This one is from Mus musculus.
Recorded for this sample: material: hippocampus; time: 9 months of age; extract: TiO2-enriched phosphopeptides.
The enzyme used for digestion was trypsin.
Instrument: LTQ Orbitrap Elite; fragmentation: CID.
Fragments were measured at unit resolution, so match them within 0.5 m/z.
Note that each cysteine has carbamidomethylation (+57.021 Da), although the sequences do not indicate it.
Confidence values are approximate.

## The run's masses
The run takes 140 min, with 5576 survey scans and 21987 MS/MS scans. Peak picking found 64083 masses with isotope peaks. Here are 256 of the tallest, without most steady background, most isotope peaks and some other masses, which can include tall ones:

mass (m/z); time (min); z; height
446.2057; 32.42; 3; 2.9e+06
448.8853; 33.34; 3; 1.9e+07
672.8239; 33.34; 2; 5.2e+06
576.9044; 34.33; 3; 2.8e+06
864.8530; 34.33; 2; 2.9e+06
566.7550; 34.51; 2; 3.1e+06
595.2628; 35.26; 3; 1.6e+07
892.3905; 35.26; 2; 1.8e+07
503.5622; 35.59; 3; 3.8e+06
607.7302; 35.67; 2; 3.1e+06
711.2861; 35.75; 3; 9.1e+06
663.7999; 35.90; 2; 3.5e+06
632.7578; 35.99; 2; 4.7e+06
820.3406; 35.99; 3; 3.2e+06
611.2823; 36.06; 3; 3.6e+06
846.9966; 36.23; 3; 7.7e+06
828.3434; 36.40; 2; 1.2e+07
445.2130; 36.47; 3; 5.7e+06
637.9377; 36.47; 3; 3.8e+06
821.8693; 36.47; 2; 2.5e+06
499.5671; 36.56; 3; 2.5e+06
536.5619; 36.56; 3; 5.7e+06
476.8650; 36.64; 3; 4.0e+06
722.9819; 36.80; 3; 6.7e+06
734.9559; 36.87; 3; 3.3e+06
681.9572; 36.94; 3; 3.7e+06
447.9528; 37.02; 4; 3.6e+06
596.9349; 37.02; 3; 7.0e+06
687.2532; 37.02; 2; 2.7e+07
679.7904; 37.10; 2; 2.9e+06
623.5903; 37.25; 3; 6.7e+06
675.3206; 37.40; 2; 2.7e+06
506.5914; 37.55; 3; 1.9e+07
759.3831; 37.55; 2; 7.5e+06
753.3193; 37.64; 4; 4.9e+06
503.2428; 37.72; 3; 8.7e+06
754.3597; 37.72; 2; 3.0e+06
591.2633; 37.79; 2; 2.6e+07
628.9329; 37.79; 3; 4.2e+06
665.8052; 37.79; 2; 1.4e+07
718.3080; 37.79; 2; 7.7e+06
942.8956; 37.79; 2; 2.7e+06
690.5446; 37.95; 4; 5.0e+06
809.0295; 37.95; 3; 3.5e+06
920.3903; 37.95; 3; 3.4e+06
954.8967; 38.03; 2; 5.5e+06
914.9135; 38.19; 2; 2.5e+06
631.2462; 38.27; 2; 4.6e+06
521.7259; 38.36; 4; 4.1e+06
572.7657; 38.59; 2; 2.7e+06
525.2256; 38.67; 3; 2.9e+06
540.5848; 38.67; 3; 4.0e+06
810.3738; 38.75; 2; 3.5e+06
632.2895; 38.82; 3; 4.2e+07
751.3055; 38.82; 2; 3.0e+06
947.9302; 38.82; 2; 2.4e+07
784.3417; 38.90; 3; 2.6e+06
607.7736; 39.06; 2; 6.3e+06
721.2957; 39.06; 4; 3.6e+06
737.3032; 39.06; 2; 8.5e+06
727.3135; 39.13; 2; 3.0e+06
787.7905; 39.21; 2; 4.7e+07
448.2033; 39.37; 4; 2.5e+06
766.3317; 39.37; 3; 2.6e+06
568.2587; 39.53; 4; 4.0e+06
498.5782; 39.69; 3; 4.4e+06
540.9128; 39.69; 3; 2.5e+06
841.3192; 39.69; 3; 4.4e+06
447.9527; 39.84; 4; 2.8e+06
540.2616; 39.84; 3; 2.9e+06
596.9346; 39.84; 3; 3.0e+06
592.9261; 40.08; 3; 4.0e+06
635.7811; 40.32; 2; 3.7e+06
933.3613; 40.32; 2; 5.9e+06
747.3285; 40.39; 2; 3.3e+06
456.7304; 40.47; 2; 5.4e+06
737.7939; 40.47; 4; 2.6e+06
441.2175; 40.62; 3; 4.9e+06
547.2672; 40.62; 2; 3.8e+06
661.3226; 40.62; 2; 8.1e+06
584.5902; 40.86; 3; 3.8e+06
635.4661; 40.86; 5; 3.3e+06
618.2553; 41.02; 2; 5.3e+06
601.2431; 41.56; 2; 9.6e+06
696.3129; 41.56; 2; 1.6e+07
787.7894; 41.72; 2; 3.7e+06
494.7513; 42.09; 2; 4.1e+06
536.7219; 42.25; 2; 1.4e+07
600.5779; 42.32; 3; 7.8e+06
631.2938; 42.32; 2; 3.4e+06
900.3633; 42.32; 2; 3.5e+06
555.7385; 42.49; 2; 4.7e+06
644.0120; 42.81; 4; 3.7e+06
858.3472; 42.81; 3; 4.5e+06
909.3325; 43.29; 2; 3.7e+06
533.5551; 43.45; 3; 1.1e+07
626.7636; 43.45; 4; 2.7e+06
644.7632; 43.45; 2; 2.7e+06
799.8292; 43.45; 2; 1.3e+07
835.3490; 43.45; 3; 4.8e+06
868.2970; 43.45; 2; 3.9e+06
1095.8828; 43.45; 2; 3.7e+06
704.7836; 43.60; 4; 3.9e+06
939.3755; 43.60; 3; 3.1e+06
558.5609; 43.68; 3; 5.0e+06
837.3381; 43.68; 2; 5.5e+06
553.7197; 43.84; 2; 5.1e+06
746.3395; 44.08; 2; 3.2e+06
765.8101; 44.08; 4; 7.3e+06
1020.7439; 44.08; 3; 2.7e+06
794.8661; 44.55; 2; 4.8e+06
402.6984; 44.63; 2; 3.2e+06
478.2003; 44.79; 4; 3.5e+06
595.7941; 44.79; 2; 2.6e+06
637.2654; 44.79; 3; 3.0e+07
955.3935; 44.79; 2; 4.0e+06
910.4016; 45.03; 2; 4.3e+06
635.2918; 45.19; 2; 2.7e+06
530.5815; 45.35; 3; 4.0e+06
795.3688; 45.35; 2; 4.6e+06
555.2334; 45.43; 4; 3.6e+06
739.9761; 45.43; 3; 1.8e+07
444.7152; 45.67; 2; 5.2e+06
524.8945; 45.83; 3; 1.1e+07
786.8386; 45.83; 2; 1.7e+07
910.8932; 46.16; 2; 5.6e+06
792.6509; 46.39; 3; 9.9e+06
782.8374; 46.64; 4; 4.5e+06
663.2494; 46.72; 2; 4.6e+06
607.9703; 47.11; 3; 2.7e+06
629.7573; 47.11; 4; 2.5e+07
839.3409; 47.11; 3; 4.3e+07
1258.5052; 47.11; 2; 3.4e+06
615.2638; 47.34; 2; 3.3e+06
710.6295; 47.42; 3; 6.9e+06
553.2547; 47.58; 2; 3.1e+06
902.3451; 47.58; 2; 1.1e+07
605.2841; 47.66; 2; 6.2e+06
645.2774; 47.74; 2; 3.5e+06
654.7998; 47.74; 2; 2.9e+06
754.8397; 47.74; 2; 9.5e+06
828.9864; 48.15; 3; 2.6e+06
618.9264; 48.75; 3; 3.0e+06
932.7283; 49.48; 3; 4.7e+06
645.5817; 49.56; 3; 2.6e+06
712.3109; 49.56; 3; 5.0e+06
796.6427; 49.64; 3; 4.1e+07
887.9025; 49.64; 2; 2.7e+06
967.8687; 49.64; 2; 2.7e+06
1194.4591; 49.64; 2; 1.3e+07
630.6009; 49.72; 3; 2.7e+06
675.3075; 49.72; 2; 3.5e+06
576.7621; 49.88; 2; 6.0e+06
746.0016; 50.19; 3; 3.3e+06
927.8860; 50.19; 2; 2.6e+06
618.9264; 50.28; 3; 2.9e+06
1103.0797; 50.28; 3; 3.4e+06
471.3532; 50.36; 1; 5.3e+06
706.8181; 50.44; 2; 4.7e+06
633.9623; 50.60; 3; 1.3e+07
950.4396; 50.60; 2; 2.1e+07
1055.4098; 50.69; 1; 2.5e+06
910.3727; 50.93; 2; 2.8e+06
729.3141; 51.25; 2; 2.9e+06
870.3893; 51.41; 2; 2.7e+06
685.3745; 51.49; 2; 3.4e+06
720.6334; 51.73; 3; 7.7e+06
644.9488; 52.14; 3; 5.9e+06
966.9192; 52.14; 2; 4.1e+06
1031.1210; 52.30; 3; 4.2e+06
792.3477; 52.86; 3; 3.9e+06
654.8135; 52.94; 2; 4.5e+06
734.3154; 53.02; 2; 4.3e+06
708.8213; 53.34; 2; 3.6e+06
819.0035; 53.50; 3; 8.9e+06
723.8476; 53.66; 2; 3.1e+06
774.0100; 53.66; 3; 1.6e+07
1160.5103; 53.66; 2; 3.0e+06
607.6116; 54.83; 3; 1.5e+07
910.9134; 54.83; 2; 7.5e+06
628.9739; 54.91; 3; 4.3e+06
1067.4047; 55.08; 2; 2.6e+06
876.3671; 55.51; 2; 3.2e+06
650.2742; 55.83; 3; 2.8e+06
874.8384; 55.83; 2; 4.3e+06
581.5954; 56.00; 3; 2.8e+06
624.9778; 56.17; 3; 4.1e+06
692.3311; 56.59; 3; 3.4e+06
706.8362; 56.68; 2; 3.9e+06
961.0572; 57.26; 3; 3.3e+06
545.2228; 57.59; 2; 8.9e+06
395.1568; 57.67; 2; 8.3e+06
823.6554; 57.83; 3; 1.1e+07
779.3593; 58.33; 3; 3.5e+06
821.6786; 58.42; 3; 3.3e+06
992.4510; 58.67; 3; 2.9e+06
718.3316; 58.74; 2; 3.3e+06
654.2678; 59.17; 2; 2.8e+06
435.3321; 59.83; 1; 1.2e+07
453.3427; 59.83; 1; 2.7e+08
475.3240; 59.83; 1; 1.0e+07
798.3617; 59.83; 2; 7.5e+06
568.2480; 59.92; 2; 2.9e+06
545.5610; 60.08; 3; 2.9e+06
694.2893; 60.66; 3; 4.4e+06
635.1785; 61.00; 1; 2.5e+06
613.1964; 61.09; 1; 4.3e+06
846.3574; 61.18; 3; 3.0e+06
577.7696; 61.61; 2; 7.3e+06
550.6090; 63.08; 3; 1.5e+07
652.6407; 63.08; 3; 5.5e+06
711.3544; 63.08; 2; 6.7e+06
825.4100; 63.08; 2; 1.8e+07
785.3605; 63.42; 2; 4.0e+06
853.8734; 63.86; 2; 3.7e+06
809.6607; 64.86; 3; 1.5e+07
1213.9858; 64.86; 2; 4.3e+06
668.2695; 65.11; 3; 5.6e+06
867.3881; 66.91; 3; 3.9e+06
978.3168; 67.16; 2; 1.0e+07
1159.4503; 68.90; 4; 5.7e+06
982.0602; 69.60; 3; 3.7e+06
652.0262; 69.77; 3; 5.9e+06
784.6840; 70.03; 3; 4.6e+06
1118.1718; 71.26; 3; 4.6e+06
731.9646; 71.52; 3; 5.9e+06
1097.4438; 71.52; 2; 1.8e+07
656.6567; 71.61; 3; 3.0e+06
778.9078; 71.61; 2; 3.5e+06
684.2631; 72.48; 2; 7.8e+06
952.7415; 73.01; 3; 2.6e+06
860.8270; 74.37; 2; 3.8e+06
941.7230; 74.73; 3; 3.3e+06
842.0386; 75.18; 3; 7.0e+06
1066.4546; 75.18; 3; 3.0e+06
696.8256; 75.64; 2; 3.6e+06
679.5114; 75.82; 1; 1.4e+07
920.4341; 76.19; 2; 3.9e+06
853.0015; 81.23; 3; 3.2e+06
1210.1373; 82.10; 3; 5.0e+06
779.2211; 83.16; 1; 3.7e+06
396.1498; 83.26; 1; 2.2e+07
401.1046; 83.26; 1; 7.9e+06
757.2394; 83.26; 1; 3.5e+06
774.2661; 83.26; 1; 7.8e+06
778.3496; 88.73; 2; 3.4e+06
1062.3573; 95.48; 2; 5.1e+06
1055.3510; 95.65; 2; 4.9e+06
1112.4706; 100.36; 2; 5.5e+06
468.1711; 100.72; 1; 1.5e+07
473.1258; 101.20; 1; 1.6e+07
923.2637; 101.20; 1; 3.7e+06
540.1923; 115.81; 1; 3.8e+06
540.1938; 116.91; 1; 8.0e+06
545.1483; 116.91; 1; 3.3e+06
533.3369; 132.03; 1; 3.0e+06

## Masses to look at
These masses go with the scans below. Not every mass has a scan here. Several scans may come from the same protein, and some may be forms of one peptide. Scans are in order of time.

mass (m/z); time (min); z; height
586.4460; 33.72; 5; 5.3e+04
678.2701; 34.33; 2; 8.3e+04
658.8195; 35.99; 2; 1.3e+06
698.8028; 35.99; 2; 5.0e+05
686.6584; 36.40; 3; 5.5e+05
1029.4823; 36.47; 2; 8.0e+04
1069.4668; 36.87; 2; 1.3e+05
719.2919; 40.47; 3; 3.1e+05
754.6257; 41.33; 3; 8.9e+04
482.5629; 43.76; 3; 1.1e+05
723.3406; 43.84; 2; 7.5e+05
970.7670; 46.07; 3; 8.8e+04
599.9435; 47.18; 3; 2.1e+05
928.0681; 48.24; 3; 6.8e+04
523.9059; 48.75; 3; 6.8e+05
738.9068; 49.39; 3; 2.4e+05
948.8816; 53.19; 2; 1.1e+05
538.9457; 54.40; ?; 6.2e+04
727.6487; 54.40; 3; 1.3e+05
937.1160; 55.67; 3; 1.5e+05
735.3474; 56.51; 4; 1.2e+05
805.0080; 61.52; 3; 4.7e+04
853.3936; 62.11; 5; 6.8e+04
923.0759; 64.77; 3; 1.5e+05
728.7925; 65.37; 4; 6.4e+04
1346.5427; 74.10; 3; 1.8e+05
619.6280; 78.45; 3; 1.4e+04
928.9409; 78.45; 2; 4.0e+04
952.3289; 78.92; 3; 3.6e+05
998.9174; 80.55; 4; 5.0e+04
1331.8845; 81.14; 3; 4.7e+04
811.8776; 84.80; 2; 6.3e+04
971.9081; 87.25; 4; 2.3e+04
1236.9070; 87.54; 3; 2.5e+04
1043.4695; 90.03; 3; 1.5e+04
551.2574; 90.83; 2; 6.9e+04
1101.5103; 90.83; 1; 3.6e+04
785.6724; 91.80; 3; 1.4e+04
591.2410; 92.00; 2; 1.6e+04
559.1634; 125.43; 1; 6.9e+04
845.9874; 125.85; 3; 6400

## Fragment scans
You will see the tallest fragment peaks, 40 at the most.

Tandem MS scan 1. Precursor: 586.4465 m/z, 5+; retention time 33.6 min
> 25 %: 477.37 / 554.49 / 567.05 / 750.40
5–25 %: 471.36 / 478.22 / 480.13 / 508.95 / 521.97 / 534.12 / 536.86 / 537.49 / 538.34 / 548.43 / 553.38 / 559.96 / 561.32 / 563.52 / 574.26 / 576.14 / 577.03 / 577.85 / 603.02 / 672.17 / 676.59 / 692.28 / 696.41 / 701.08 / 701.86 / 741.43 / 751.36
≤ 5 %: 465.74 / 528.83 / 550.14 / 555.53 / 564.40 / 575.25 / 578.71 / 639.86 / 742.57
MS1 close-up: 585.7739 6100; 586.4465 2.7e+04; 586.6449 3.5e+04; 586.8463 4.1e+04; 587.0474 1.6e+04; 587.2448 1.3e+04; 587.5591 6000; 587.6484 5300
Interpreted peaks:
ion	m/z
y13³⁺	477.37
prec-H3PO4⁵⁺	567.05
b13²⁺	750.40
Candidate: KGS(ph)LDSDNDDEKDPQHSSNATHHADK (tentative); or KGSLDS(ph)DNDDEKDPQHSSNATHHADK (doubtful); or KGSLDSDNDDEKDPQHS(ph)SNATHHADK (doubtful); or KGSLDSDNDDEKDPQHSS(ph)NATHHADK (doubtful)

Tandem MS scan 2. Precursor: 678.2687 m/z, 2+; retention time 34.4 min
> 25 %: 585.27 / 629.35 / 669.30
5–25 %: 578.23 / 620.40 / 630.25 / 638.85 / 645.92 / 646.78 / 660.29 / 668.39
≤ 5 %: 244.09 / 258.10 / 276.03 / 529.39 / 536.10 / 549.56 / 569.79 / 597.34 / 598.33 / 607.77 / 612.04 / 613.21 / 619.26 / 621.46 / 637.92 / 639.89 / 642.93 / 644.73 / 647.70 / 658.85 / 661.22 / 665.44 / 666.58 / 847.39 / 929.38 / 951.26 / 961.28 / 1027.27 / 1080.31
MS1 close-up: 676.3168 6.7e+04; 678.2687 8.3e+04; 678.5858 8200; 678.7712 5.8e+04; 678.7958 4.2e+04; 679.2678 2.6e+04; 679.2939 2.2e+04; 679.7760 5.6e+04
Interpreted peaks:
ion	m/z
prec-H3PO4²⁺	629.35
prec-H2O²⁺	669.30
y11²⁺	578.23
y6	660.29
y9	1027.27
y10-H2O	1080.31
y11-H3PO4²⁺	529.39
y12²⁺	642.93
y6 M+1	661.22
y9-H3PO4	929.38
b3	258.10
b7-H3PO4	598.33
y2	244.09
Candidate: AEGAGT(ph)EEEGTPK (leaning); or AEGAGTEEEGT(ph)PK (doubtful)

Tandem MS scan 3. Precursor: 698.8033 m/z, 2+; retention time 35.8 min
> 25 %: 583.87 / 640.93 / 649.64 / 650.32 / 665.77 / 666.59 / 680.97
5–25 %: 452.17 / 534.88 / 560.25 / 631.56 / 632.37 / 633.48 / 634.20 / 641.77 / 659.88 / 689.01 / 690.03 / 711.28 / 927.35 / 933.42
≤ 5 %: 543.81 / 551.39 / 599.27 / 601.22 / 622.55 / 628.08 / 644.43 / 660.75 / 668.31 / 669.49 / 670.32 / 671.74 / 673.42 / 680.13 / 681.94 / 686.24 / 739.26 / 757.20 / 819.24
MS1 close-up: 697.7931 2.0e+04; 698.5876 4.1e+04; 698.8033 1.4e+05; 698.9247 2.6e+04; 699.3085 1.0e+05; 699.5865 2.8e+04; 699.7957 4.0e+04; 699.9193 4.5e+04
Interpreted peaks:
ion	m/z
y12²⁺	583.87
prec-H3PO4²⁺	649.64
y7	631.56
y12-H3PO4²⁺	534.88
prec-H2O²⁺	690.03
y6	560.25
y9	927.35
b5-H2O	452.17
b8-H3PO4	739.26
b7-H3PO4	668.31
b8-H2O	819.24
Candidate: ETPAAS(ph)EAPSSAAK (leaning)

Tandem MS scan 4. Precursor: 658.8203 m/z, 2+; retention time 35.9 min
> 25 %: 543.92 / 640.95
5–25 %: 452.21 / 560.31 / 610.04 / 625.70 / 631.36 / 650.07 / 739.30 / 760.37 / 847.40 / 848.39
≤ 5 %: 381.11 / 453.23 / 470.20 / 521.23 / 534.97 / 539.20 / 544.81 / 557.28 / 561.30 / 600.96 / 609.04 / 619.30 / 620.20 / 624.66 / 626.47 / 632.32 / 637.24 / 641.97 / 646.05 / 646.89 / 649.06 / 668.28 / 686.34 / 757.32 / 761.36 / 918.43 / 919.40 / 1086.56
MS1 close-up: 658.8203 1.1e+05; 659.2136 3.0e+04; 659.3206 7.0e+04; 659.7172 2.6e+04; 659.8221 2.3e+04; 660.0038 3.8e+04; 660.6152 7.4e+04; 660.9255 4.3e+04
Interpreted peaks:
ion	m/z
y12²⁺	543.92
y9	847.40
y6	560.31
y7	631.36
b5-H2O	452.21
prec-H2O²⁺	650.07
y8	760.37
y9 M+1	848.39
b8-H2O	739.30
b4-H2O	381.11
b5	470.20
b8	757.32
y10	918.43
y7 M+1	632.32
y6 M+1	561.30
b7	686.34
y12	1086.56
b6-H2O	539.20
y8 M+1	761.36
b7-H2O	668.28
y10 M+1	919.40
b6	557.28
Candidate: ETPAASEAPSSAAK (fairly confident)

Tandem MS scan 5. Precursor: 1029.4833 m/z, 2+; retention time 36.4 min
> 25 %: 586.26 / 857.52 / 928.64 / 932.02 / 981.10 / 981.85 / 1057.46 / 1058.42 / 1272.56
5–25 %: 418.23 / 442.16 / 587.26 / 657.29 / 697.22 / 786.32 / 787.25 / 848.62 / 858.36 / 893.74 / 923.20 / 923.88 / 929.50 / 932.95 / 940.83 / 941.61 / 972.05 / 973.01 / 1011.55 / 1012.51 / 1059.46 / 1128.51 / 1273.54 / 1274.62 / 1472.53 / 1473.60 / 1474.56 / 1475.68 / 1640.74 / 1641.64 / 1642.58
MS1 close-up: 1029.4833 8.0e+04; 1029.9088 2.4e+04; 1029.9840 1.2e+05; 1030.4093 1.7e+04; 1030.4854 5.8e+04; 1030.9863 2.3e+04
Interpreted peaks:
ion	m/z
y18²⁺	857.52
y20²⁺	928.64
y11	1057.46
y6	586.26
y13 or b14	1272.56
y11 M+1	1058.42
b16	1472.53
y4	418.23
y15	1474.56
b16 M+1	1473.60
b5	442.16
y15 M+1	1475.68
b18 M+1	1641.64
y6 M+1	587.26
b18	1640.74
y7-H2O	697.22
Candidate: SDAAPAASDSKPSSAEPAPSSK (fairly confident)

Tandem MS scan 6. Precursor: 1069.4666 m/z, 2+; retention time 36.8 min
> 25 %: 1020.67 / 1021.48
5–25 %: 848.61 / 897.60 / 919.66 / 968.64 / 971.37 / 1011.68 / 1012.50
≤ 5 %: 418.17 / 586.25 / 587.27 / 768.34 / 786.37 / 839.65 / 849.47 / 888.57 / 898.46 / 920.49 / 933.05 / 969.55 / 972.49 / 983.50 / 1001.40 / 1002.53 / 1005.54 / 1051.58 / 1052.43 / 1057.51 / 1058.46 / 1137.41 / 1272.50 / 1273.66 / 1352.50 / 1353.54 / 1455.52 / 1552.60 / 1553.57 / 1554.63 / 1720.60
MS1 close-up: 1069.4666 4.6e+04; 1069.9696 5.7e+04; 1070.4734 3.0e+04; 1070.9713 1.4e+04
Interpreted peaks:
ion	m/z
prec-H3PO4²⁺	1020.67
y18-H3PO4²⁺ or y17²⁺	848.61
y18²⁺	897.60
y20-H3PO4²⁺	919.66
y20²⁺	968.64
y6	586.25
y11	1057.51
y13	1272.50
y13 M+1	1273.66
y11 M+1	1058.46
b14	1352.50
y4	418.17
b16	1552.60
b9-H3PO4	768.34
y8	786.37
b18	1720.60
b11-H3PO4	983.50
b14 M+1	1353.54
y6 M+1	587.27
Candidate: SDAAPAAS(ph)DSKPSSAEPAPSSK (tentative); or SDAAPAASDSKPSS(ph)AEPAPSSK (doubtful); or SDAAPAASDSKPS(ph)SAEPAPSSK (doubtful)

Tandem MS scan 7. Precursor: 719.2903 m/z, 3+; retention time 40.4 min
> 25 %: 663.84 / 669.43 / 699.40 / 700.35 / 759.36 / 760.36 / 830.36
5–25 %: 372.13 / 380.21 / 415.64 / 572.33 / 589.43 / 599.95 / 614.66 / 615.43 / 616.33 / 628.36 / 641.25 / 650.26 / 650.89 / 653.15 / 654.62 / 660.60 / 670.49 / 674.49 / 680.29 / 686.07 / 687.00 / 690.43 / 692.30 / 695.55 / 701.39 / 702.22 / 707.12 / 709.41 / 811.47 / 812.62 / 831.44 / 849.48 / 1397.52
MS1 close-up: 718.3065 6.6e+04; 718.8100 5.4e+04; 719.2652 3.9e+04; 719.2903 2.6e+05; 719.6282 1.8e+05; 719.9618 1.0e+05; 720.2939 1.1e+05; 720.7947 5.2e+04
Interpreted peaks:
ion	m/z
b16²⁺	699.40
y7	759.36
b15²⁺	663.84
y8	830.36
y7 M+1	760.36
prec-H3PO4³⁺	687.00
y7²⁺	380.21
b16-H3PO4²⁺	650.26
b16-H2O²⁺	690.43
b14²⁺	628.36
b15-H2O²⁺	654.62
y8 M+1	831.44
b7	616.33
b16	1397.52
b15-H3PO4²⁺	614.66
y8²⁺	415.64
Candidate: AGEASAES(ph)TGAADGAAPEEGEAK (doubtful); or AGEAS(ph)AESTGAADGAAPEEGEAK (doubtful); or AGEASAEST(ph)GAADGAAPEEGEAK (doubtful)

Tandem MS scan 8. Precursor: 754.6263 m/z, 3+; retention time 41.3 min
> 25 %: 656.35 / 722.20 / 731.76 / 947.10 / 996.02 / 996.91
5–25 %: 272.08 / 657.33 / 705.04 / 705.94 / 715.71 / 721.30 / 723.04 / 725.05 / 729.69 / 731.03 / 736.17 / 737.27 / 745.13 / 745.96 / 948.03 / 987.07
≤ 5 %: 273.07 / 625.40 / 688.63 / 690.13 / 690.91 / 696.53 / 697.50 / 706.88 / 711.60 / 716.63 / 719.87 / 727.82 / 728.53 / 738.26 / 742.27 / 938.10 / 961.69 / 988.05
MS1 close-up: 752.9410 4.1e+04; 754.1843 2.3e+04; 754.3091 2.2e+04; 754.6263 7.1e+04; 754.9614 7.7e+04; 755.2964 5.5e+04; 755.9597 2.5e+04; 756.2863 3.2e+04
Interpreted peaks:
ion	m/z
b17²⁺	996.02
prec-H3PO4³⁺	722.20
b17-H3PO4²⁺	947.10
y2	272.08
y12²⁺	737.27
y18-H2O³⁺	705.04
b12-H3PO4²⁺	690.13
Candidate: MPTQSDEEKS(ph)PS(ph)PTAEDPR (doubtful); or MPTQS(ph)DEEKSPS(ph)PTAEDPR (doubtful); or MPT(ph)QSDEEKSPS(ph)PTAEDPR (doubtful); or MPTQS(ph)DEEKS(ph)PSPTAEDPR (doubtful)

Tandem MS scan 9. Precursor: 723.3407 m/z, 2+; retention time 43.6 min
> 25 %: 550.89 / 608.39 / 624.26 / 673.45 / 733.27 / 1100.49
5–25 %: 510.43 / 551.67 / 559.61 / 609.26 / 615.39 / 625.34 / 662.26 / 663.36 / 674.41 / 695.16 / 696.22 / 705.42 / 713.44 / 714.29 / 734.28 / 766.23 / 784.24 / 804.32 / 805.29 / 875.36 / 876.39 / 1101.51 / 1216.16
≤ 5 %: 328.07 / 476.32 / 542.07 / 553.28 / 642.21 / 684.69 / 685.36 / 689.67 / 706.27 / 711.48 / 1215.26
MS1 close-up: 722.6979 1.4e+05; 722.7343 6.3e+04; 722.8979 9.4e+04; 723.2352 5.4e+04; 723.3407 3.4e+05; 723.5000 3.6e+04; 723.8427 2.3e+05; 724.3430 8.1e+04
Interpreted peaks:
ion	m/z
y11²⁺	550.89
y11	1100.49
b6-H2O	624.26
y7	733.27
b7-H2O	695.16
y8	804.32
y6	662.26
y9	875.36
y11 M+1	1101.51
b8-H2O	766.23
y8 M+1	805.29
y7 M+1	734.28
y12²⁺	615.39
b6-H2O M+1	625.34
y9 M+1	876.39
y6 M+1	663.36
b8	784.24
b6	642.21
y4	476.32
b5-H2O	553.28
b3-H2O	328.07
Candidate: ESEPQAAADATEVK (confident)

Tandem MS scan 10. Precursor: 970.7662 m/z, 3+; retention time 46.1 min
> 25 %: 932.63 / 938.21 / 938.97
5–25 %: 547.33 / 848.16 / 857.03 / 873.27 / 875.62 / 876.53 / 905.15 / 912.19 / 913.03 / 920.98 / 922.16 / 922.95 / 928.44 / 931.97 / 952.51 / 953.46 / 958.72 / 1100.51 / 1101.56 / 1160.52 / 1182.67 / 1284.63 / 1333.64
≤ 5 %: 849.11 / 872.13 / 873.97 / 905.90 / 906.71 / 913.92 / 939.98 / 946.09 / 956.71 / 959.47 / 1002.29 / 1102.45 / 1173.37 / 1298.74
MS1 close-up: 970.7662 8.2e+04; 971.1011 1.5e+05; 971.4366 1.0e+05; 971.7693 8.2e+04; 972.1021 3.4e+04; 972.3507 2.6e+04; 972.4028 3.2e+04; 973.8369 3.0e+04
Interpreted peaks:
ion	m/z
prec-H3PO4³⁺	938.21
b17-H3PO4²⁺	857.03
y11	1100.51
b12	1160.52
y11 M+1	1101.56
y9	875.62
b9	873.27
y5	547.33
b27-H3PO4²⁺	1333.64
b23²⁺	1182.67
b10	1002.29
y13-H3PO4	1298.74
Candidate: KAEGAGTEEEGTPKES(ph)EPQAAADATEVK (tentative); or KAEGAGTEEEGT(ph)PKESEPQAAADATEVK (doubtful)

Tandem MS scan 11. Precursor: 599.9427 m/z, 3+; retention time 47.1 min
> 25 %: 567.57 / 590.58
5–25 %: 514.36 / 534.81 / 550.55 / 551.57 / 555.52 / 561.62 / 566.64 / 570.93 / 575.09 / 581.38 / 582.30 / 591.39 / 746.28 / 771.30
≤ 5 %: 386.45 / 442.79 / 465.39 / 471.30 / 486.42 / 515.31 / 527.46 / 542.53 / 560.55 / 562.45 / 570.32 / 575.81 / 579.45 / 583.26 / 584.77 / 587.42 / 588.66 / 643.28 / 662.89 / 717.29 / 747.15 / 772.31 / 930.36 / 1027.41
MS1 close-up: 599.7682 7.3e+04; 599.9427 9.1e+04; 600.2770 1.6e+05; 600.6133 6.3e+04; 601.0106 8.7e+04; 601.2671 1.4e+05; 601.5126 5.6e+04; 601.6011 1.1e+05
Interpreted peaks:
ion	m/z
prec-H3PO4³⁺	567.57
b4 or y8²⁺	514.36
b6	771.30
b10-H3PO4²⁺	581.38
y8-H3PO4²⁺	465.39
y8	1027.41
y7	930.36
b5	643.28
Candidate: RLEDEQPPT(ph)LS(ph)PKK (fairly confident)

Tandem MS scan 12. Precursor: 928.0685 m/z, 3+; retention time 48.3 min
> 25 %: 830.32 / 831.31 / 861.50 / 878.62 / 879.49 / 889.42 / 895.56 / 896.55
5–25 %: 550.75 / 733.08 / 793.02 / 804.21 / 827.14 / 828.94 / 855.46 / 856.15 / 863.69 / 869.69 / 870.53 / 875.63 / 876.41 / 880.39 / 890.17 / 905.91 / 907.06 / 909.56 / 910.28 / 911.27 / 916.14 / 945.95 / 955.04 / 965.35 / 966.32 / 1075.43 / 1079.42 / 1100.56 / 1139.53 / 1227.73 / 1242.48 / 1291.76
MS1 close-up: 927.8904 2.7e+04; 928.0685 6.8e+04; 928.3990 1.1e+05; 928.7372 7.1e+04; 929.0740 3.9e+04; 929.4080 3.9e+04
Compared with scan 9, the neutral mass is about 1336.52 Da heavier. Shared peaks include that scan's y9, y11 and y11²⁺.
Interpreted peaks:
ion	m/z
prec-H3PO4³⁺	895.56
y25³⁺	861.50
b17²⁺	890.17
y9	875.63
y11²⁺	550.75
y18²⁺	955.04
y11	1100.56
b16-H3PO4²⁺	793.02
y16-H2O²⁺	827.14
y23²⁺	1227.73
y25-H3PO4²⁺	1242.48
y25²⁺	1291.76
y21-H2O²⁺	1139.53
Candidate: AEGAGTEEEGT(ph)PKESEPQAAADATEVK (tentative); or AEGAGTEEEGTPKES(ph)EPQAAADATEVK (doubtful)

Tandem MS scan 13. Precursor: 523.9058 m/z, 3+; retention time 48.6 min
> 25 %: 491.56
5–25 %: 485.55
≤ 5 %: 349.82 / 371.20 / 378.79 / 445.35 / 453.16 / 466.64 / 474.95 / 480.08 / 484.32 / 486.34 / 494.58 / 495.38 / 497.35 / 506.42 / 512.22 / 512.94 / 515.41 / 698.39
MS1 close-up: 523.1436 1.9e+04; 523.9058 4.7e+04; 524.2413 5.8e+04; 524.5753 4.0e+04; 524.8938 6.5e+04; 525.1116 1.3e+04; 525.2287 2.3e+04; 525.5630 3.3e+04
Interpreted peaks:
ion	m/z
prec-H3PO4³⁺	491.56
b8-H2O²⁺ or b8-NH3²⁺	485.55
y4	484.32
Candidate: RQGSFS(ph)EDVISHK (tentative); or RQGS(ph)FSEDVISHK (tentative)

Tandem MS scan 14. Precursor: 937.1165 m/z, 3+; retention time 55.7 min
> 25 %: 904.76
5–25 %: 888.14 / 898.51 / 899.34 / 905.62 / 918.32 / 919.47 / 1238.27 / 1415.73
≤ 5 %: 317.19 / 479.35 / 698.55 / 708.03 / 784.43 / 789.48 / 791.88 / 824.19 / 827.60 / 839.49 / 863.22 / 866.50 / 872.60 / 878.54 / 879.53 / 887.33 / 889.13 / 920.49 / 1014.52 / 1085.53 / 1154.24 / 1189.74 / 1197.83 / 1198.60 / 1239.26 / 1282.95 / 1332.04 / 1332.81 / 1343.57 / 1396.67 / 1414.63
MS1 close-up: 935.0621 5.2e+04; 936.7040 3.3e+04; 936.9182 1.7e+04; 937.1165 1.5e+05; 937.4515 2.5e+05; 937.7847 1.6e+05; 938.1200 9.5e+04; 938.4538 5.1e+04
Interpreted peaks:
ion	m/z
prec-H3PO4³⁺	904.76
b27-H2O²⁺	1238.27
b11	918.32
b20²⁺	863.22
y9	1014.52
b16	1414.63
b6	479.35
b19²⁺	827.60
y3	317.19
b29²⁺	1332.04
b25²⁺	1154.24
y14²⁺	698.55
y10	1085.53
b15	1343.57
b10	789.48
Candidate: APAPAAPAAAEPQAEAPAAAASS(ph)EQSVAVK (tentative); or APAPAAPAAAEPQAEAPAAAAS(ph)SEQSVAVK (doubtful); or APAPAAPAAAEPQAEAPAAAASSEQS(ph)VAVK (doubtful)

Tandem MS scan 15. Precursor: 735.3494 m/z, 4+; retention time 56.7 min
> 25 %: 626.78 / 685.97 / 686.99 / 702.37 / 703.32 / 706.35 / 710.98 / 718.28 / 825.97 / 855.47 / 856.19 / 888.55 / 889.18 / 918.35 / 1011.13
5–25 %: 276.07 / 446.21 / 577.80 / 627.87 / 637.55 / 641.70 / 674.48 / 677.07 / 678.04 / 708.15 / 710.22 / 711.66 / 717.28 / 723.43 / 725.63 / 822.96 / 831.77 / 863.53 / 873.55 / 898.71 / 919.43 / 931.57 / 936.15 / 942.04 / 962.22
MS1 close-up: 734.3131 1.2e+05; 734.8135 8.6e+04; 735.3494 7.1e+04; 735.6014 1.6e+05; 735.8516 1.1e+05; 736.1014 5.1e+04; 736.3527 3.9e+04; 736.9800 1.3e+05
Interpreted peaks:
ion	m/z
prec-H3PO4⁴⁺	710.98
y20²⁺	1011.13
b11	918.35
b9	718.28
y2	276.07
b21²⁺ or y18²⁺	898.71
y4	446.21
b11 M+1	919.43
b16²⁺	708.15
y19²⁺ or y20-H3PO4²⁺	962.22
b22²⁺	942.04
Candidate: APAPAAPAAAEPQAEAPAAAASSEQS(ph)VAVKE (doubtful); or APAPAAPAAAEPQAEAPAAAASS(ph)EQSVAVKE (doubtful); or APAPAAPAAAEPQAEAPAAAAS(ph)SEQSVAVKE (doubtful)

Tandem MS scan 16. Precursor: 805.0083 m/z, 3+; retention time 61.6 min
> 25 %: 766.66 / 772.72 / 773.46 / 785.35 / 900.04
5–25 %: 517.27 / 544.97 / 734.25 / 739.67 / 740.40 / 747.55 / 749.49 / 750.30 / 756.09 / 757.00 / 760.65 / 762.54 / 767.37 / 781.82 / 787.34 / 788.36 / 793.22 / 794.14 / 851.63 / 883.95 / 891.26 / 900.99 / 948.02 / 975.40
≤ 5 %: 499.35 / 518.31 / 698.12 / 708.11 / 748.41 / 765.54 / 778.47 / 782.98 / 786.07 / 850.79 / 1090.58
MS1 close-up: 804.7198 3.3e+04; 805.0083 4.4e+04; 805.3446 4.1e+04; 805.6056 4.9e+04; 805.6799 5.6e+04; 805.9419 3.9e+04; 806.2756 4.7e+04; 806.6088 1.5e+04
Interpreted peaks:
ion	m/z
prec-H3PO4³⁺	772.72
b15-H3PO4²⁺	900.04
y5	517.27
b9-H3PO4²⁺	544.97
b18²⁺	1090.58
y5 M+1	518.31
Candidate: RDYGEELRS(ph)PMTSLT(ph)PGESK (tentative); or RDYGEELRS(ph)PMTS(ph)LTPGESK (doubtful); or RDYGEELRS(ph)PMT(ph)SLTPGESK (doubtful); or RDYGEELRSPMTS(ph)LT(ph)PGESK (doubtful)

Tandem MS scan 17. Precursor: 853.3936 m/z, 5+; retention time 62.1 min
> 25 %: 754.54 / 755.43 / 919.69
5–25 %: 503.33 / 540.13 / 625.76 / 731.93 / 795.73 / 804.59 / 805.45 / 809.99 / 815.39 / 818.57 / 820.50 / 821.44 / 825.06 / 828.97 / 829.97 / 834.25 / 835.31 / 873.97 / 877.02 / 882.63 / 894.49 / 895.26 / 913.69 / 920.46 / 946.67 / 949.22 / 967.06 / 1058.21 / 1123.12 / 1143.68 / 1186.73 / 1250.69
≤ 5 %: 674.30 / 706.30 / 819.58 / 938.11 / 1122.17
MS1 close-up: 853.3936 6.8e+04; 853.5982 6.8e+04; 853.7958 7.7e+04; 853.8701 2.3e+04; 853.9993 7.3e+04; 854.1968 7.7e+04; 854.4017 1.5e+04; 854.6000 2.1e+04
Interpreted peaks:
ion	m/z
y13²⁺	754.54
b16²⁺	829.97
y14²⁺	818.57
y15²⁺	882.63
y16²⁺	946.67
b20²⁺	1058.21
prec-H3PO4⁵⁺	834.25
b22²⁺	1186.73
b23²⁺	1250.69
Candidate: LSAGAAPSEES(ph)PERPVEPTEEQQQQPPTEDPQFLHQAK (leaning); or LSAGAAPS(ph)EESPERPVEPTEEQQQQPPTEDPQFLHQAK (doubtful); or LS(ph)AGAAPSEESPERPVEPTEEQQQQPPTEDPQFLHQAK (doubtful)

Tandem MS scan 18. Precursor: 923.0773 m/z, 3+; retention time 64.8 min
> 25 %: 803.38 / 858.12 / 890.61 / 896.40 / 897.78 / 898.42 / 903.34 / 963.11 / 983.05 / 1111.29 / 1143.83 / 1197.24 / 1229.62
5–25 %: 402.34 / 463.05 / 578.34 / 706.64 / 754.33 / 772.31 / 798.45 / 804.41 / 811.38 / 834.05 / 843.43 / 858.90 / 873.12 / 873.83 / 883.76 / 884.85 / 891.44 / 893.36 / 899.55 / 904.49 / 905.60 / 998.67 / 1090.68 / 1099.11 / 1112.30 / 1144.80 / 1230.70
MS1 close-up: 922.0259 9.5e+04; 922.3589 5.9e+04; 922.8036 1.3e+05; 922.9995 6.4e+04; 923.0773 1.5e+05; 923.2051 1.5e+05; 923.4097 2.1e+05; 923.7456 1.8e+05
Interpreted peaks:
ion	m/z
y7-H2O	898.42
y6	803.38
prec-H3PO4³⁺	890.61
b19²⁺	983.05
y17²⁺	963.11
y6 M+1	804.41
y18²⁺	998.67
b8	843.43
y6²⁺	402.34
y7-H2O M+1	899.55
b7	772.31
y20²⁺	1090.68
b7-H2O	754.33
y4	578.34
Candidate: EAEEELAASGGQS(ph)PTGEQIPQFQQR (fairly confident)

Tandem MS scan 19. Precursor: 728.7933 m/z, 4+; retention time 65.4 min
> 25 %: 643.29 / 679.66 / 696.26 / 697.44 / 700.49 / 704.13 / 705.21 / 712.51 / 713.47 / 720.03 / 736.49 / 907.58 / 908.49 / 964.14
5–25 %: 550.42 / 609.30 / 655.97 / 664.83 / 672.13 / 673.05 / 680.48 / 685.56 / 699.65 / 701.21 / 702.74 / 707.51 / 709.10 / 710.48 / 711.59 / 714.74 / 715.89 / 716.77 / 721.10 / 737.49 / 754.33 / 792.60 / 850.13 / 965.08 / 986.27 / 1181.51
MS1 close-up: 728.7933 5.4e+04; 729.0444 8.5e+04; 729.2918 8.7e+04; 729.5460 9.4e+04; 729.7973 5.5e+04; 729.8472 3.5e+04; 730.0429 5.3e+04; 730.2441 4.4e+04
Interpreted peaks:
ion	m/z
y16²⁺	907.58
prec-H3PO4⁴⁺	704.13
y13²⁺	736.49
y17²⁺	964.14
b12-H2O²⁺	712.51
y11²⁺ or y17³⁺	643.29
y15²⁺	850.13
y6	710.48
b8	986.27
Candidate: MNCS(ph)PTSQIDNIGEEEMDASTTHHK (leaning); or MNCSPTS(ph)QIDNIGEEEMDASTTHHK (doubtful); or MNCSPT(ph)SQIDNIGEEEMDASTTHHK (doubtful)

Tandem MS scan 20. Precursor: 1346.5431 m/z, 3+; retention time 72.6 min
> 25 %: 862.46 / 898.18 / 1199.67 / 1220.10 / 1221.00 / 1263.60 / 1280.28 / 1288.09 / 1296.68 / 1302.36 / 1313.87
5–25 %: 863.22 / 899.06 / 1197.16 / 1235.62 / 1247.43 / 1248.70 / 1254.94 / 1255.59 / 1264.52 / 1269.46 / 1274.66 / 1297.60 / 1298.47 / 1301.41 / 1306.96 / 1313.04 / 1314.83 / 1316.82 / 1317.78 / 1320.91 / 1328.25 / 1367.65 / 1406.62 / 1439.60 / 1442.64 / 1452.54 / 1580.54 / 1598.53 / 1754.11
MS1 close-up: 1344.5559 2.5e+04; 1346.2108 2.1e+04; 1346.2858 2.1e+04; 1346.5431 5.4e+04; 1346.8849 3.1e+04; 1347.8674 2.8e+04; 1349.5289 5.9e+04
Interpreted peaks:
ion	m/z
y22²⁺	1220.10
y23²⁺	1263.60
y16²⁺	862.46
prec-H3PO4³⁺	1313.87
y17²⁺	898.18
b26-H3PO4²⁺	1328.25
b12	1269.46
y13	1452.54
b15 or y29-H3PO4²⁺	1598.53
b22-H2O²⁺	1197.16
Candidate: AASGITNQMS(ph)IDELSPCEEEAPSSPAEDEHNQNGNLD with an M+1 precursor (doubtful); or AAS(ph)GITNQMSIDELSPCEEEAPSSPAEDEHNQNGNLD with an M+1 precursor (doubtful); or AASGIT(ph)NQMSIDELSPCEEEAPSSPAEDEHNQNGNLD with an M+1 precursor (doubtful)

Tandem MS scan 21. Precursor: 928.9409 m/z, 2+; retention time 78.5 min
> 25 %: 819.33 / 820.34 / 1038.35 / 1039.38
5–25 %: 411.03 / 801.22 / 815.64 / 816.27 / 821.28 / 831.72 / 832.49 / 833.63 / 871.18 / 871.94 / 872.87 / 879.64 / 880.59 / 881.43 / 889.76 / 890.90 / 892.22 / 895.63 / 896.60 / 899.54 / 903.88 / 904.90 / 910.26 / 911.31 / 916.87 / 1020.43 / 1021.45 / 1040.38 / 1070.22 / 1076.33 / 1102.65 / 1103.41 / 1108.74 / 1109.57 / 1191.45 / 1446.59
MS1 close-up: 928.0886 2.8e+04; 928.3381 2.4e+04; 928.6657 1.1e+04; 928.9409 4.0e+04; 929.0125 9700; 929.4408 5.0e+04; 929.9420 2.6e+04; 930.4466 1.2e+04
Interpreted peaks:
ion	m/z
y7	819.33
b8	1038.35
y7 M+1	820.34
b8 M+1	1039.38
b7	910.26
y9	1076.33
y13²⁺	815.64
b12	1446.59
b7-H2O	892.22
b8-NH3	1021.45
y7-H2O	801.22
b8-H2O	1020.43
y3	411.03
y10	1191.45
Candidate: LIYFEDEQPPTLS(ph)PK (confident)

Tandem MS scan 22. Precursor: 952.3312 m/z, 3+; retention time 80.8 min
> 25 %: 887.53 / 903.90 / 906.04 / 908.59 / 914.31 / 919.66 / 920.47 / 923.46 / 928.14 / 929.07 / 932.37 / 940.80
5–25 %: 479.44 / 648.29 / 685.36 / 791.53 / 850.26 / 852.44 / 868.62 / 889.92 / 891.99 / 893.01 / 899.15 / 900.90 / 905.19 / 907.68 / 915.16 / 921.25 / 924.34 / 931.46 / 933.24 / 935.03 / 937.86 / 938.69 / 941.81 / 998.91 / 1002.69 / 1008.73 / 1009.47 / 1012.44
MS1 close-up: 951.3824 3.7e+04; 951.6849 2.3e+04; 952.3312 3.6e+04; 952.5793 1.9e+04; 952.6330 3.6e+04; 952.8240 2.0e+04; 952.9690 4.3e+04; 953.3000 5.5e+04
Interpreted peaks: none
Candidate: unidentified

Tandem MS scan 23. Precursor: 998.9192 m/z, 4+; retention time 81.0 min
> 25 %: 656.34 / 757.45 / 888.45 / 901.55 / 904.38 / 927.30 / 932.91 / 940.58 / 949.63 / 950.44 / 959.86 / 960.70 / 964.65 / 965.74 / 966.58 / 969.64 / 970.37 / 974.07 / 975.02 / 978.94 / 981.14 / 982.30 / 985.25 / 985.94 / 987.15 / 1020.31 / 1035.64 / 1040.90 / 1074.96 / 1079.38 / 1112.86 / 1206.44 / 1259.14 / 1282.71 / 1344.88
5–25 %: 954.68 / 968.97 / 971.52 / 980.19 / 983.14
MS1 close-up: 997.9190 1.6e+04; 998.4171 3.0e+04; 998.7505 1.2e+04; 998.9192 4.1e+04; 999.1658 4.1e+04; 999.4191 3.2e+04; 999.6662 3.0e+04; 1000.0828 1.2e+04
Interpreted peaks:
ion	m/z
y8	904.38
prec-H3PO4⁴⁺	974.07
y7	757.45
y6	656.34
y16²⁺	901.55
b23²⁺	1344.88
b17²⁺	978.94
Candidate: IDEPNTPYHNMIGDDEDAYSDS(ph)EGNEVM(ox)TPDILAK with an M+1 precursor (doubtful); or IDEPNTPYHNMIGDDEDAYS(ph)DSEGNEVM(ox)TPDILAK with an M+1 precursor (doubtful); or IDEPNT(ph)PYHNMIGDDEDAYSDSEGNEVM(ox)TPDILAK with an M+1 precursor (doubtful); or IDEPNTPYHNM(ox)IGDDEDAY(ph)SDSEGNEVMTPDILAK with an M+1 precursor (doubtful)

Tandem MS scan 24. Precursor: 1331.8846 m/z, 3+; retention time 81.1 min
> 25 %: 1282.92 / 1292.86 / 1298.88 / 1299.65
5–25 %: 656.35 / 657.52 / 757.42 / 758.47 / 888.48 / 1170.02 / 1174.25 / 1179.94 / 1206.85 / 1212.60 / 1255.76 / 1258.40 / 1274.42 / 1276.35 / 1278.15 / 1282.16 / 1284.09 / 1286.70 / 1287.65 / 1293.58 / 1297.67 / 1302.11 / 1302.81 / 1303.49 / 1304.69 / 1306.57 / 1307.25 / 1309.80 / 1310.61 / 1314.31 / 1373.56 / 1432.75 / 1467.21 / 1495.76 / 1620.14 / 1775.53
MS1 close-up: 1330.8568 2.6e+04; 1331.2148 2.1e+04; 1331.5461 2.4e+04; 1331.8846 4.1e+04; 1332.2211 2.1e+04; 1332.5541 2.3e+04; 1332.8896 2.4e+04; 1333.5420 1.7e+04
Interpreted peaks:
ion	m/z
prec-H3PO4³⁺	1298.88
y34³⁺	1293.58
y7	757.42
y6	656.35
y12-NH3	1286.70
b20²⁺ or y31³⁺	1179.94
y32³⁺	1212.60
b27-H3PO4²⁺	1495.76
b29-H3PO4²⁺	1620.14
b15-NH3	1775.53
y7 M+1	758.47
y12-NH3 M+1	1287.65
y13	1432.75
y12	1303.49
b24²⁺	1373.56
Candidate: IDEPNT(ph)PYHNMIGDDEDAYSDSEGNEVM(ox)TPDILAK with an M+2 precursor (doubtful); or IDEPNTPYHNMIGDDEDAYS(ph)DSEGNEVM(ox)TPDILAK with an M+2 precursor (doubtful); or IDEPNTPYHNM(ox)IGDDEDAYSDS(ph)EGNEVMTPDILAK with an M+2 precursor (doubtful); or IDEPNTPYHNMIGDDEDAYSDS(ph)EGNEVM(ox)TPDILAK with an M+2 precursor (doubtful)

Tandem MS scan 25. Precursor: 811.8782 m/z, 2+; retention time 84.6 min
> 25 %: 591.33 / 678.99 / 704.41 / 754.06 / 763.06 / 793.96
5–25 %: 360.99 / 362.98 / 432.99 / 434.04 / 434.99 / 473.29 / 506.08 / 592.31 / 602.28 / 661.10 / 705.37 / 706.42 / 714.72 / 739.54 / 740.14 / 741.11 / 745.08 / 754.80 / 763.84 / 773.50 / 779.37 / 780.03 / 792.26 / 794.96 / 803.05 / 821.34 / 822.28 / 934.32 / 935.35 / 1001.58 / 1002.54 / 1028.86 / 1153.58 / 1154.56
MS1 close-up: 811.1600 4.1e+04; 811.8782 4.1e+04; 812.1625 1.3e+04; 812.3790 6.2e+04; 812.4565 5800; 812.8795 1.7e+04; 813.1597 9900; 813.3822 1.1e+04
Interpreted peaks:
ion	m/z
prec-H3PO4²⁺	763.06
y6	704.41
y5	591.33
y12²⁺	678.99
b9-H3PO4	934.32
y9	1001.58
y5 M+1	592.31
b8-H3PO4	821.34
b9-H3PO4 M+1	935.35
y9 M+1	1002.54
prec-H2O²⁺	803.05
Candidate: S(ph)VSTS(ph)PSILPAYLK (tentative); or S(ph)VS(ph)TSPSILPAYLK (doubtful); or S(ph)VST(ph)SPSILPAYLK (doubtful); or SVS(ph)TS(ph)PSILPAYLK (doubtful)

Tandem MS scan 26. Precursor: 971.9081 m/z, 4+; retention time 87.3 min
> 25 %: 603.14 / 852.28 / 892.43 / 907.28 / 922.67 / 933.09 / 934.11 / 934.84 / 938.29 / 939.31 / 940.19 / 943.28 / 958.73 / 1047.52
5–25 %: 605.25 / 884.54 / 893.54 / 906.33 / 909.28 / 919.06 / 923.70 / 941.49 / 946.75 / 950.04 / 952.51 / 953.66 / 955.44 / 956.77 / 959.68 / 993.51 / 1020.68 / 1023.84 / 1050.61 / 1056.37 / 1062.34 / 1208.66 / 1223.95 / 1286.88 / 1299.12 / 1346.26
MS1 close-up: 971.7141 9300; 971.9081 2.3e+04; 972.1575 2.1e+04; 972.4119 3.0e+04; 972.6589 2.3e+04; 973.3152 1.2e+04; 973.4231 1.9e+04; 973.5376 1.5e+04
Interpreted peaks:
ion	m/z
b6-H3PO4	603.14
y24²⁺	1286.88
y5	605.25
y8	906.33
y9	1020.68
b19²⁺	1023.84
Candidate: S(ph)MSEDAGPQESNPSADDFTSESTSDVLNTSLETVTR (doubtful); or SMSEDAGPQES(ph)NPSADDFTSESTSDVLNTSLETVTR (doubtful); or SMS(ph)EDAGPQESNPSADDFTSESTSDVLNTSLETVTR (doubtful); or SMSEDAGPQESNPSADDFTSESTS(ph)DVLNTSLETVTR (doubtful)

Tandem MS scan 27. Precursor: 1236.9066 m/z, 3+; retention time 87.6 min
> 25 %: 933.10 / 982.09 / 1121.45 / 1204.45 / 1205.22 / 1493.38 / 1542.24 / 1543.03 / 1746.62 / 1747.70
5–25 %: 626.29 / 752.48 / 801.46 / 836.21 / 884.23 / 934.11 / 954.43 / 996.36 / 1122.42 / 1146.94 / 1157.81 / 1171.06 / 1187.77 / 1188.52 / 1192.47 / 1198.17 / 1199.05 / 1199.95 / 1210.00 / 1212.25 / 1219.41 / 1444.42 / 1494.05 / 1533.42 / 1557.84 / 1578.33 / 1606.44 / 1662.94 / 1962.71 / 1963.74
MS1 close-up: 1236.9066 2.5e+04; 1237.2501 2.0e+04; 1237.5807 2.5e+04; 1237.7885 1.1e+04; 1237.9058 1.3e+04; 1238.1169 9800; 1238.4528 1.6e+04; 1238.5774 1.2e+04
Interpreted peaks:
ion	m/z
prec-H3PO4³⁺	1204.45
y28²⁺	1542.24
y17²⁺	982.09
b18	1746.62
y27²⁺	1493.38
y17-H3PO4²⁺ or y16²⁺	933.10
b18 M+1	1747.70
y17	1962.71
y30²⁺	1606.44
y9	996.36
y14²⁺	801.46
b7	626.29
y21-H2O²⁺	1219.41
y17 M+1	1963.74
y31²⁺	1662.94
y20²⁺	1146.94
Candidate: VGLDLGAPPSGTTSYSQDPPS(ph)PS(ph)PEDERLPLALGK (fairly confident)

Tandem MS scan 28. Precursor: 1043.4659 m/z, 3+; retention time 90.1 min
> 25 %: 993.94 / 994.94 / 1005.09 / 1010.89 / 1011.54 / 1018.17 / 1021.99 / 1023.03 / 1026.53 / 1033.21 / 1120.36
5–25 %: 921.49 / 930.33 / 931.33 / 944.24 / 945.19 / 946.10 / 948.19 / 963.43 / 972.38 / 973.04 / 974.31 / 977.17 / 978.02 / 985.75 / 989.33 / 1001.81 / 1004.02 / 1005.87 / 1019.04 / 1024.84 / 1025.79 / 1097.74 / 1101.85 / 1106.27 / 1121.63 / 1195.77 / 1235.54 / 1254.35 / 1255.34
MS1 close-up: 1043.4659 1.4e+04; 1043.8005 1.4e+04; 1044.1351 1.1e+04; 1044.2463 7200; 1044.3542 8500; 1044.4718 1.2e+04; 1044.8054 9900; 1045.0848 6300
Interpreted peaks:
ion	m/z
prec-H3PO4³⁺	1010.89
b18²⁺	1005.09
y17²⁺	993.94
y9	1120.36
y22²⁺	1254.35
y16²⁺	945.19
y19²⁺	1106.27
y10	1235.54
Candidate: S(ph)LSSS(ph)PQAQPPRPAELSDEEVAELFQR (doubtful); or EPPHWQSRSPGSSWQEYGSSDPCGPRR with an M+1 precursor (doubtful); or SLS(ph)SS(ph)PQAQPPRPAELSDEEVAELFQR (doubtful); or SLSS(ph)S(ph)PQAQPPRPAELSDEEVAELFQR (doubtful)

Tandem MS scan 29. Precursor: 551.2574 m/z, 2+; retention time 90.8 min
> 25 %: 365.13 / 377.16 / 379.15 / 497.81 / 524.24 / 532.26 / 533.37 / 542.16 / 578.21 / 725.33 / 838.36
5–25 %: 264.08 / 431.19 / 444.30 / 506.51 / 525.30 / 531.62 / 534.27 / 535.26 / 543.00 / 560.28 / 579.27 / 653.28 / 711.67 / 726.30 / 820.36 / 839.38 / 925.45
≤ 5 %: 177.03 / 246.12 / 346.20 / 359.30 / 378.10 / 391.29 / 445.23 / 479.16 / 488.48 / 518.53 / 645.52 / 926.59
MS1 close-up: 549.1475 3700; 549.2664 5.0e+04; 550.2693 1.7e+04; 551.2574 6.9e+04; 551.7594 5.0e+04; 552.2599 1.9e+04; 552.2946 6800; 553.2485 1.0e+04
Interpreted peaks:
ion	m/z
y5	524.24
b6	725.33
b5	578.21
y4	377.16
b7	838.36
prec-H2O²⁺	542.16
y3	264.08
b7 M+1	839.38
b8	925.45
b6 M+1	726.30
b5 M+1	579.27
y5 M+1	525.30
b7-H2O	820.36
y6	653.28
b5-H2O	560.28
b4-H2O	431.19
b8 M+1	926.59
y3-H2O	246.12
y4 M+1	378.10
y4-H2O	359.30
y2	177.03
Candidate: ETAFEFLSSA (confident)

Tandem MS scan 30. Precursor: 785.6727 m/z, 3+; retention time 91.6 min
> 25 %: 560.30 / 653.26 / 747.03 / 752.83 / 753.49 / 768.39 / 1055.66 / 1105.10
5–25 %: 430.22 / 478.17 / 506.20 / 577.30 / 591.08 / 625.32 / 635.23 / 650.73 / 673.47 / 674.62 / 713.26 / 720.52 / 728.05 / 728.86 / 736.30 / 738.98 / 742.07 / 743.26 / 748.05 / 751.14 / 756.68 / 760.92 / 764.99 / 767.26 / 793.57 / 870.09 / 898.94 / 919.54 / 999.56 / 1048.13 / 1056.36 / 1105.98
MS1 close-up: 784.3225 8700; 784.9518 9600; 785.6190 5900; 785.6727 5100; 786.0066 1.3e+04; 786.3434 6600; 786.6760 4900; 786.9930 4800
Interpreted peaks:
ion	m/z
prec-H3PO4³⁺	753.49
b19²⁺	1105.10
b13-H2O²⁺	768.39
b18²⁺	1055.66
y5	560.30
b19-H3PO4²⁺	1056.36
y18²⁺	1048.13
y6	673.47
Candidate: FIIGS(ph)VSEDNS(ph)EDEISNLVK (doubtful); or FIIGSVS(ph)EDNS(ph)EDEISNLVK (doubtful); or FIIGS(ph)VS(ph)EDNSEDEISNLVK (doubtful); or FIIGS(ph)VSEDNSEDEIS(ph)NLVK (doubtful)

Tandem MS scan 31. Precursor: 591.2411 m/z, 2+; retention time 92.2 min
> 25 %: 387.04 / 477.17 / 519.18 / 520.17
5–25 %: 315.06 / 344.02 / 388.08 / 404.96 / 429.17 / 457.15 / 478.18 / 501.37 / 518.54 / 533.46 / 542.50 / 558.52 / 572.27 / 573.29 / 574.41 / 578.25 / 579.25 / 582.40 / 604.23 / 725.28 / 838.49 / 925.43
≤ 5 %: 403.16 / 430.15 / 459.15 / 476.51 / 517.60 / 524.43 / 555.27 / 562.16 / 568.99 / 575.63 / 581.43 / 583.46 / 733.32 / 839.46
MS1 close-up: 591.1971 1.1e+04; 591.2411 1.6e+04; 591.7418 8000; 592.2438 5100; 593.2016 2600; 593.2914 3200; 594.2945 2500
Relative to scan 29, this peptide measures about 79.97 Da heavier. Recurring here: that scan's b5, b6, b7 and b8. Shifted by that mass: scan 29's y3 to 344.02, y4 to 457.15, y5 to 604.23, y6 to 733.32.
Interpreted peaks:
ion	m/z
b5	578.25
y5	604.23
prec-H3PO4²⁺	542.50
y4	457.15
prec-H2O²⁺	582.40
b7	838.49
b6	725.28
b8	925.43
y3	344.02
b7 M+1	839.46
y6	733.32
Candidate: ETAFEFLSS(ph)A (leaning); or ETAFEFLS(ph)SA (doubtful)

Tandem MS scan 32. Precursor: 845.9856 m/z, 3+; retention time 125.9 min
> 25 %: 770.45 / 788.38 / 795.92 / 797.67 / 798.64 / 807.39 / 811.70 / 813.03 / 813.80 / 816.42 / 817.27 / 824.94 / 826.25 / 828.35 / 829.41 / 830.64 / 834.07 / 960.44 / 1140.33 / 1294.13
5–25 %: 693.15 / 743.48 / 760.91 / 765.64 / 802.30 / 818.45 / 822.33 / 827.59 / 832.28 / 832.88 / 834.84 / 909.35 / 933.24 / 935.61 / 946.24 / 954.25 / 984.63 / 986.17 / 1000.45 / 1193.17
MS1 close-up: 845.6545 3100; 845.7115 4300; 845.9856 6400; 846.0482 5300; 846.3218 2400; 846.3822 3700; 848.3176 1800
Interpreted peaks: none
Candidate: no reliable match

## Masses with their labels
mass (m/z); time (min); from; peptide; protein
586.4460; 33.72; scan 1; KGS(ph)LDSDNDDEKDPQHSSNATHHADK (site uncertain); Slc4a4
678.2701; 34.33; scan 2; AEGAGT(ph)EEEGTPK (site uncertain); Basp1
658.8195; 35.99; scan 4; ETPAASEAPSSAAK; Basp1
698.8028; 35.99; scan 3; ETPAAS(ph)EAPSSAAK (uncertain); Basp1, if the peptide is right
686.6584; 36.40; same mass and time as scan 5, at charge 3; SDAAPAASDSKPSSAEPAPSSK; Basp1
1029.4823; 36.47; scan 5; SDAAPAASDSKPSSAEPAPSSK; Basp1
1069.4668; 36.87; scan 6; SDAAPAAS(ph)DSKPSSAEPAPSSK (site uncertain); Basp1
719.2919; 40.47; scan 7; AGEASAES(ph)TGAADGAAPEEGEAK (only a guess); Basp1, if the peptide is right
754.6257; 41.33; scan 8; MPTQSDEEKS(ph)PS(ph)PTAEDPR (only a guess); Mta3, if the peptide is right
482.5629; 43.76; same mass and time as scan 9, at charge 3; ESEPQAAADATEVK; Basp1
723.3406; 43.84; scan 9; ESEPQAAADATEVK; Basp1
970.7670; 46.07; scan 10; KAEGAGTEEEGTPKES(ph)EPQAAADATEVK (site uncertain); Basp1
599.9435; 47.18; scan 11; RLEDEQPPT(ph)LS(ph)PKK; Kcnma1
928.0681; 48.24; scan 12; AEGAGTEEEGT(ph)PKESEPQAAADATEVK (site uncertain); Basp1
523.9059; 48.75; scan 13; RQGSFS(ph)EDVISHK (site uncertain); Macf1
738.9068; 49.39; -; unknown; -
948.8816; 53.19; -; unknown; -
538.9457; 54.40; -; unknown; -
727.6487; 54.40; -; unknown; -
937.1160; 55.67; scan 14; APAPAAPAAAEPQAEAPAAAASS(ph)EQSVAVK (site uncertain); Basp1
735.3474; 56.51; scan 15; APAPAAPAAAEPQAEAPAAAASSEQS(ph)VAVKE (only a guess); Basp1, if the peptide is right
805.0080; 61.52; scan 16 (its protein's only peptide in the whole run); RDYGEELRS(ph)PMTSLT(ph)PGESK (site uncertain); Syt11 (rests on one peptide)
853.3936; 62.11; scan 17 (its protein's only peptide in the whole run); LSAGAAPSEES(ph)PERPVEPTEEQQQQPPTEDPQFLHQAK (site uncertain); Syap1 (rests on one peptide)
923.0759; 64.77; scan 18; EAEEELAASGGQS(ph)PTGEQIPQFQQR; Macf1
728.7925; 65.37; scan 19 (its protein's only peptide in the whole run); MNCS(ph)PTSQIDNIGEEEMDASTTHHK (site uncertain); Akt3 (rests on one peptide)
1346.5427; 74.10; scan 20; AASGITNQMS(ph)IDELSPCEEEAPSSPAEDEHNQNGNLD with an M+1 precursor (only a guess); Pde1b, if the peptide is right
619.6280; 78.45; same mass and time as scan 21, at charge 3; LIYFEDEQPPTLS(ph)PK; a variant or close relative of Kcnma1
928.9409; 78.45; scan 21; LIYFEDEQPPTLS(ph)PK; a variant or close relative of Kcnma1
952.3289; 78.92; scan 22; unknown; -
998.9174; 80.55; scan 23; IDEPNTPYHNMIGDDEDAYSDS(ph)EGNEVM(ox)TPDILAK with an M+1 precursor (only a guess); Ppp1r2, if the peptide is right
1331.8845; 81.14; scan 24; IDEPNT(ph)PYHNMIGDDEDAYSDSEGNEVM(ox)TPDILAK with an M+2 precursor (only a guess); Ppp1r2, if the peptide is right
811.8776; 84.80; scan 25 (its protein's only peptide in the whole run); S(ph)VSTS(ph)PSILPAYLK (site uncertain); Gprin3 (rests on one peptide)
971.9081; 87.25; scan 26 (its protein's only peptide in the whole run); S(ph)MSEDAGPQESNPSADDFTSESTSDVLNTSLETVTR (only a guess); Avl9, if the peptide is right (rests on one peptide)
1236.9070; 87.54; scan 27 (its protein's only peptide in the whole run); VGLDLGAPPSGTTSYSQDPPS(ph)PS(ph)PEDERLPLALGK; Sema4f (rests on one peptide)
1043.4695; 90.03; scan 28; S(ph)LSSS(ph)PQAQPPRPAELSDEEVAELFQR (only a guess); Gripap1, if the peptide is right
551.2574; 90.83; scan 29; ETAFEFLSSA; Mdh1
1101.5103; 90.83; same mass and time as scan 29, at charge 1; ETAFEFLSSA; Mdh1
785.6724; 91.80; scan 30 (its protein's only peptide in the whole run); FIIGS(ph)VSEDNS(ph)EDEISNLVK (only a guess); Acaca, if the peptide is right (rests on one peptide)
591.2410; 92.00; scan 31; ETAFEFLSS(ph)A (site uncertain); Mdh1
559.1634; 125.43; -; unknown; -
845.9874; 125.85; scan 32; unknown; -

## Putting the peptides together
- Scans 2, 4, 5, 6, 9, 10, 12 and 14: 7 peptides of Brain acid soluble protein 1 (Basp1, Q91XV3). These scans cover residues 25-52 and 160-225 of its 226 residues. Scans 3, 7 and 15 may belong here too.
- Scans 11 and 21: 2 peptides of Calcium-activated potassium channel subunit alpha-1 (Kcnma1, Q08460) or of its close relatives.
- Scans 13 and 18: 2 peptides of Microtubule-actin cross-linking factor 1, isoforms 1/2/3/4 (Macf1, Q9QXZ0). These scans cover residues 3886-3898 and 5539-5563 of its 7354 residues.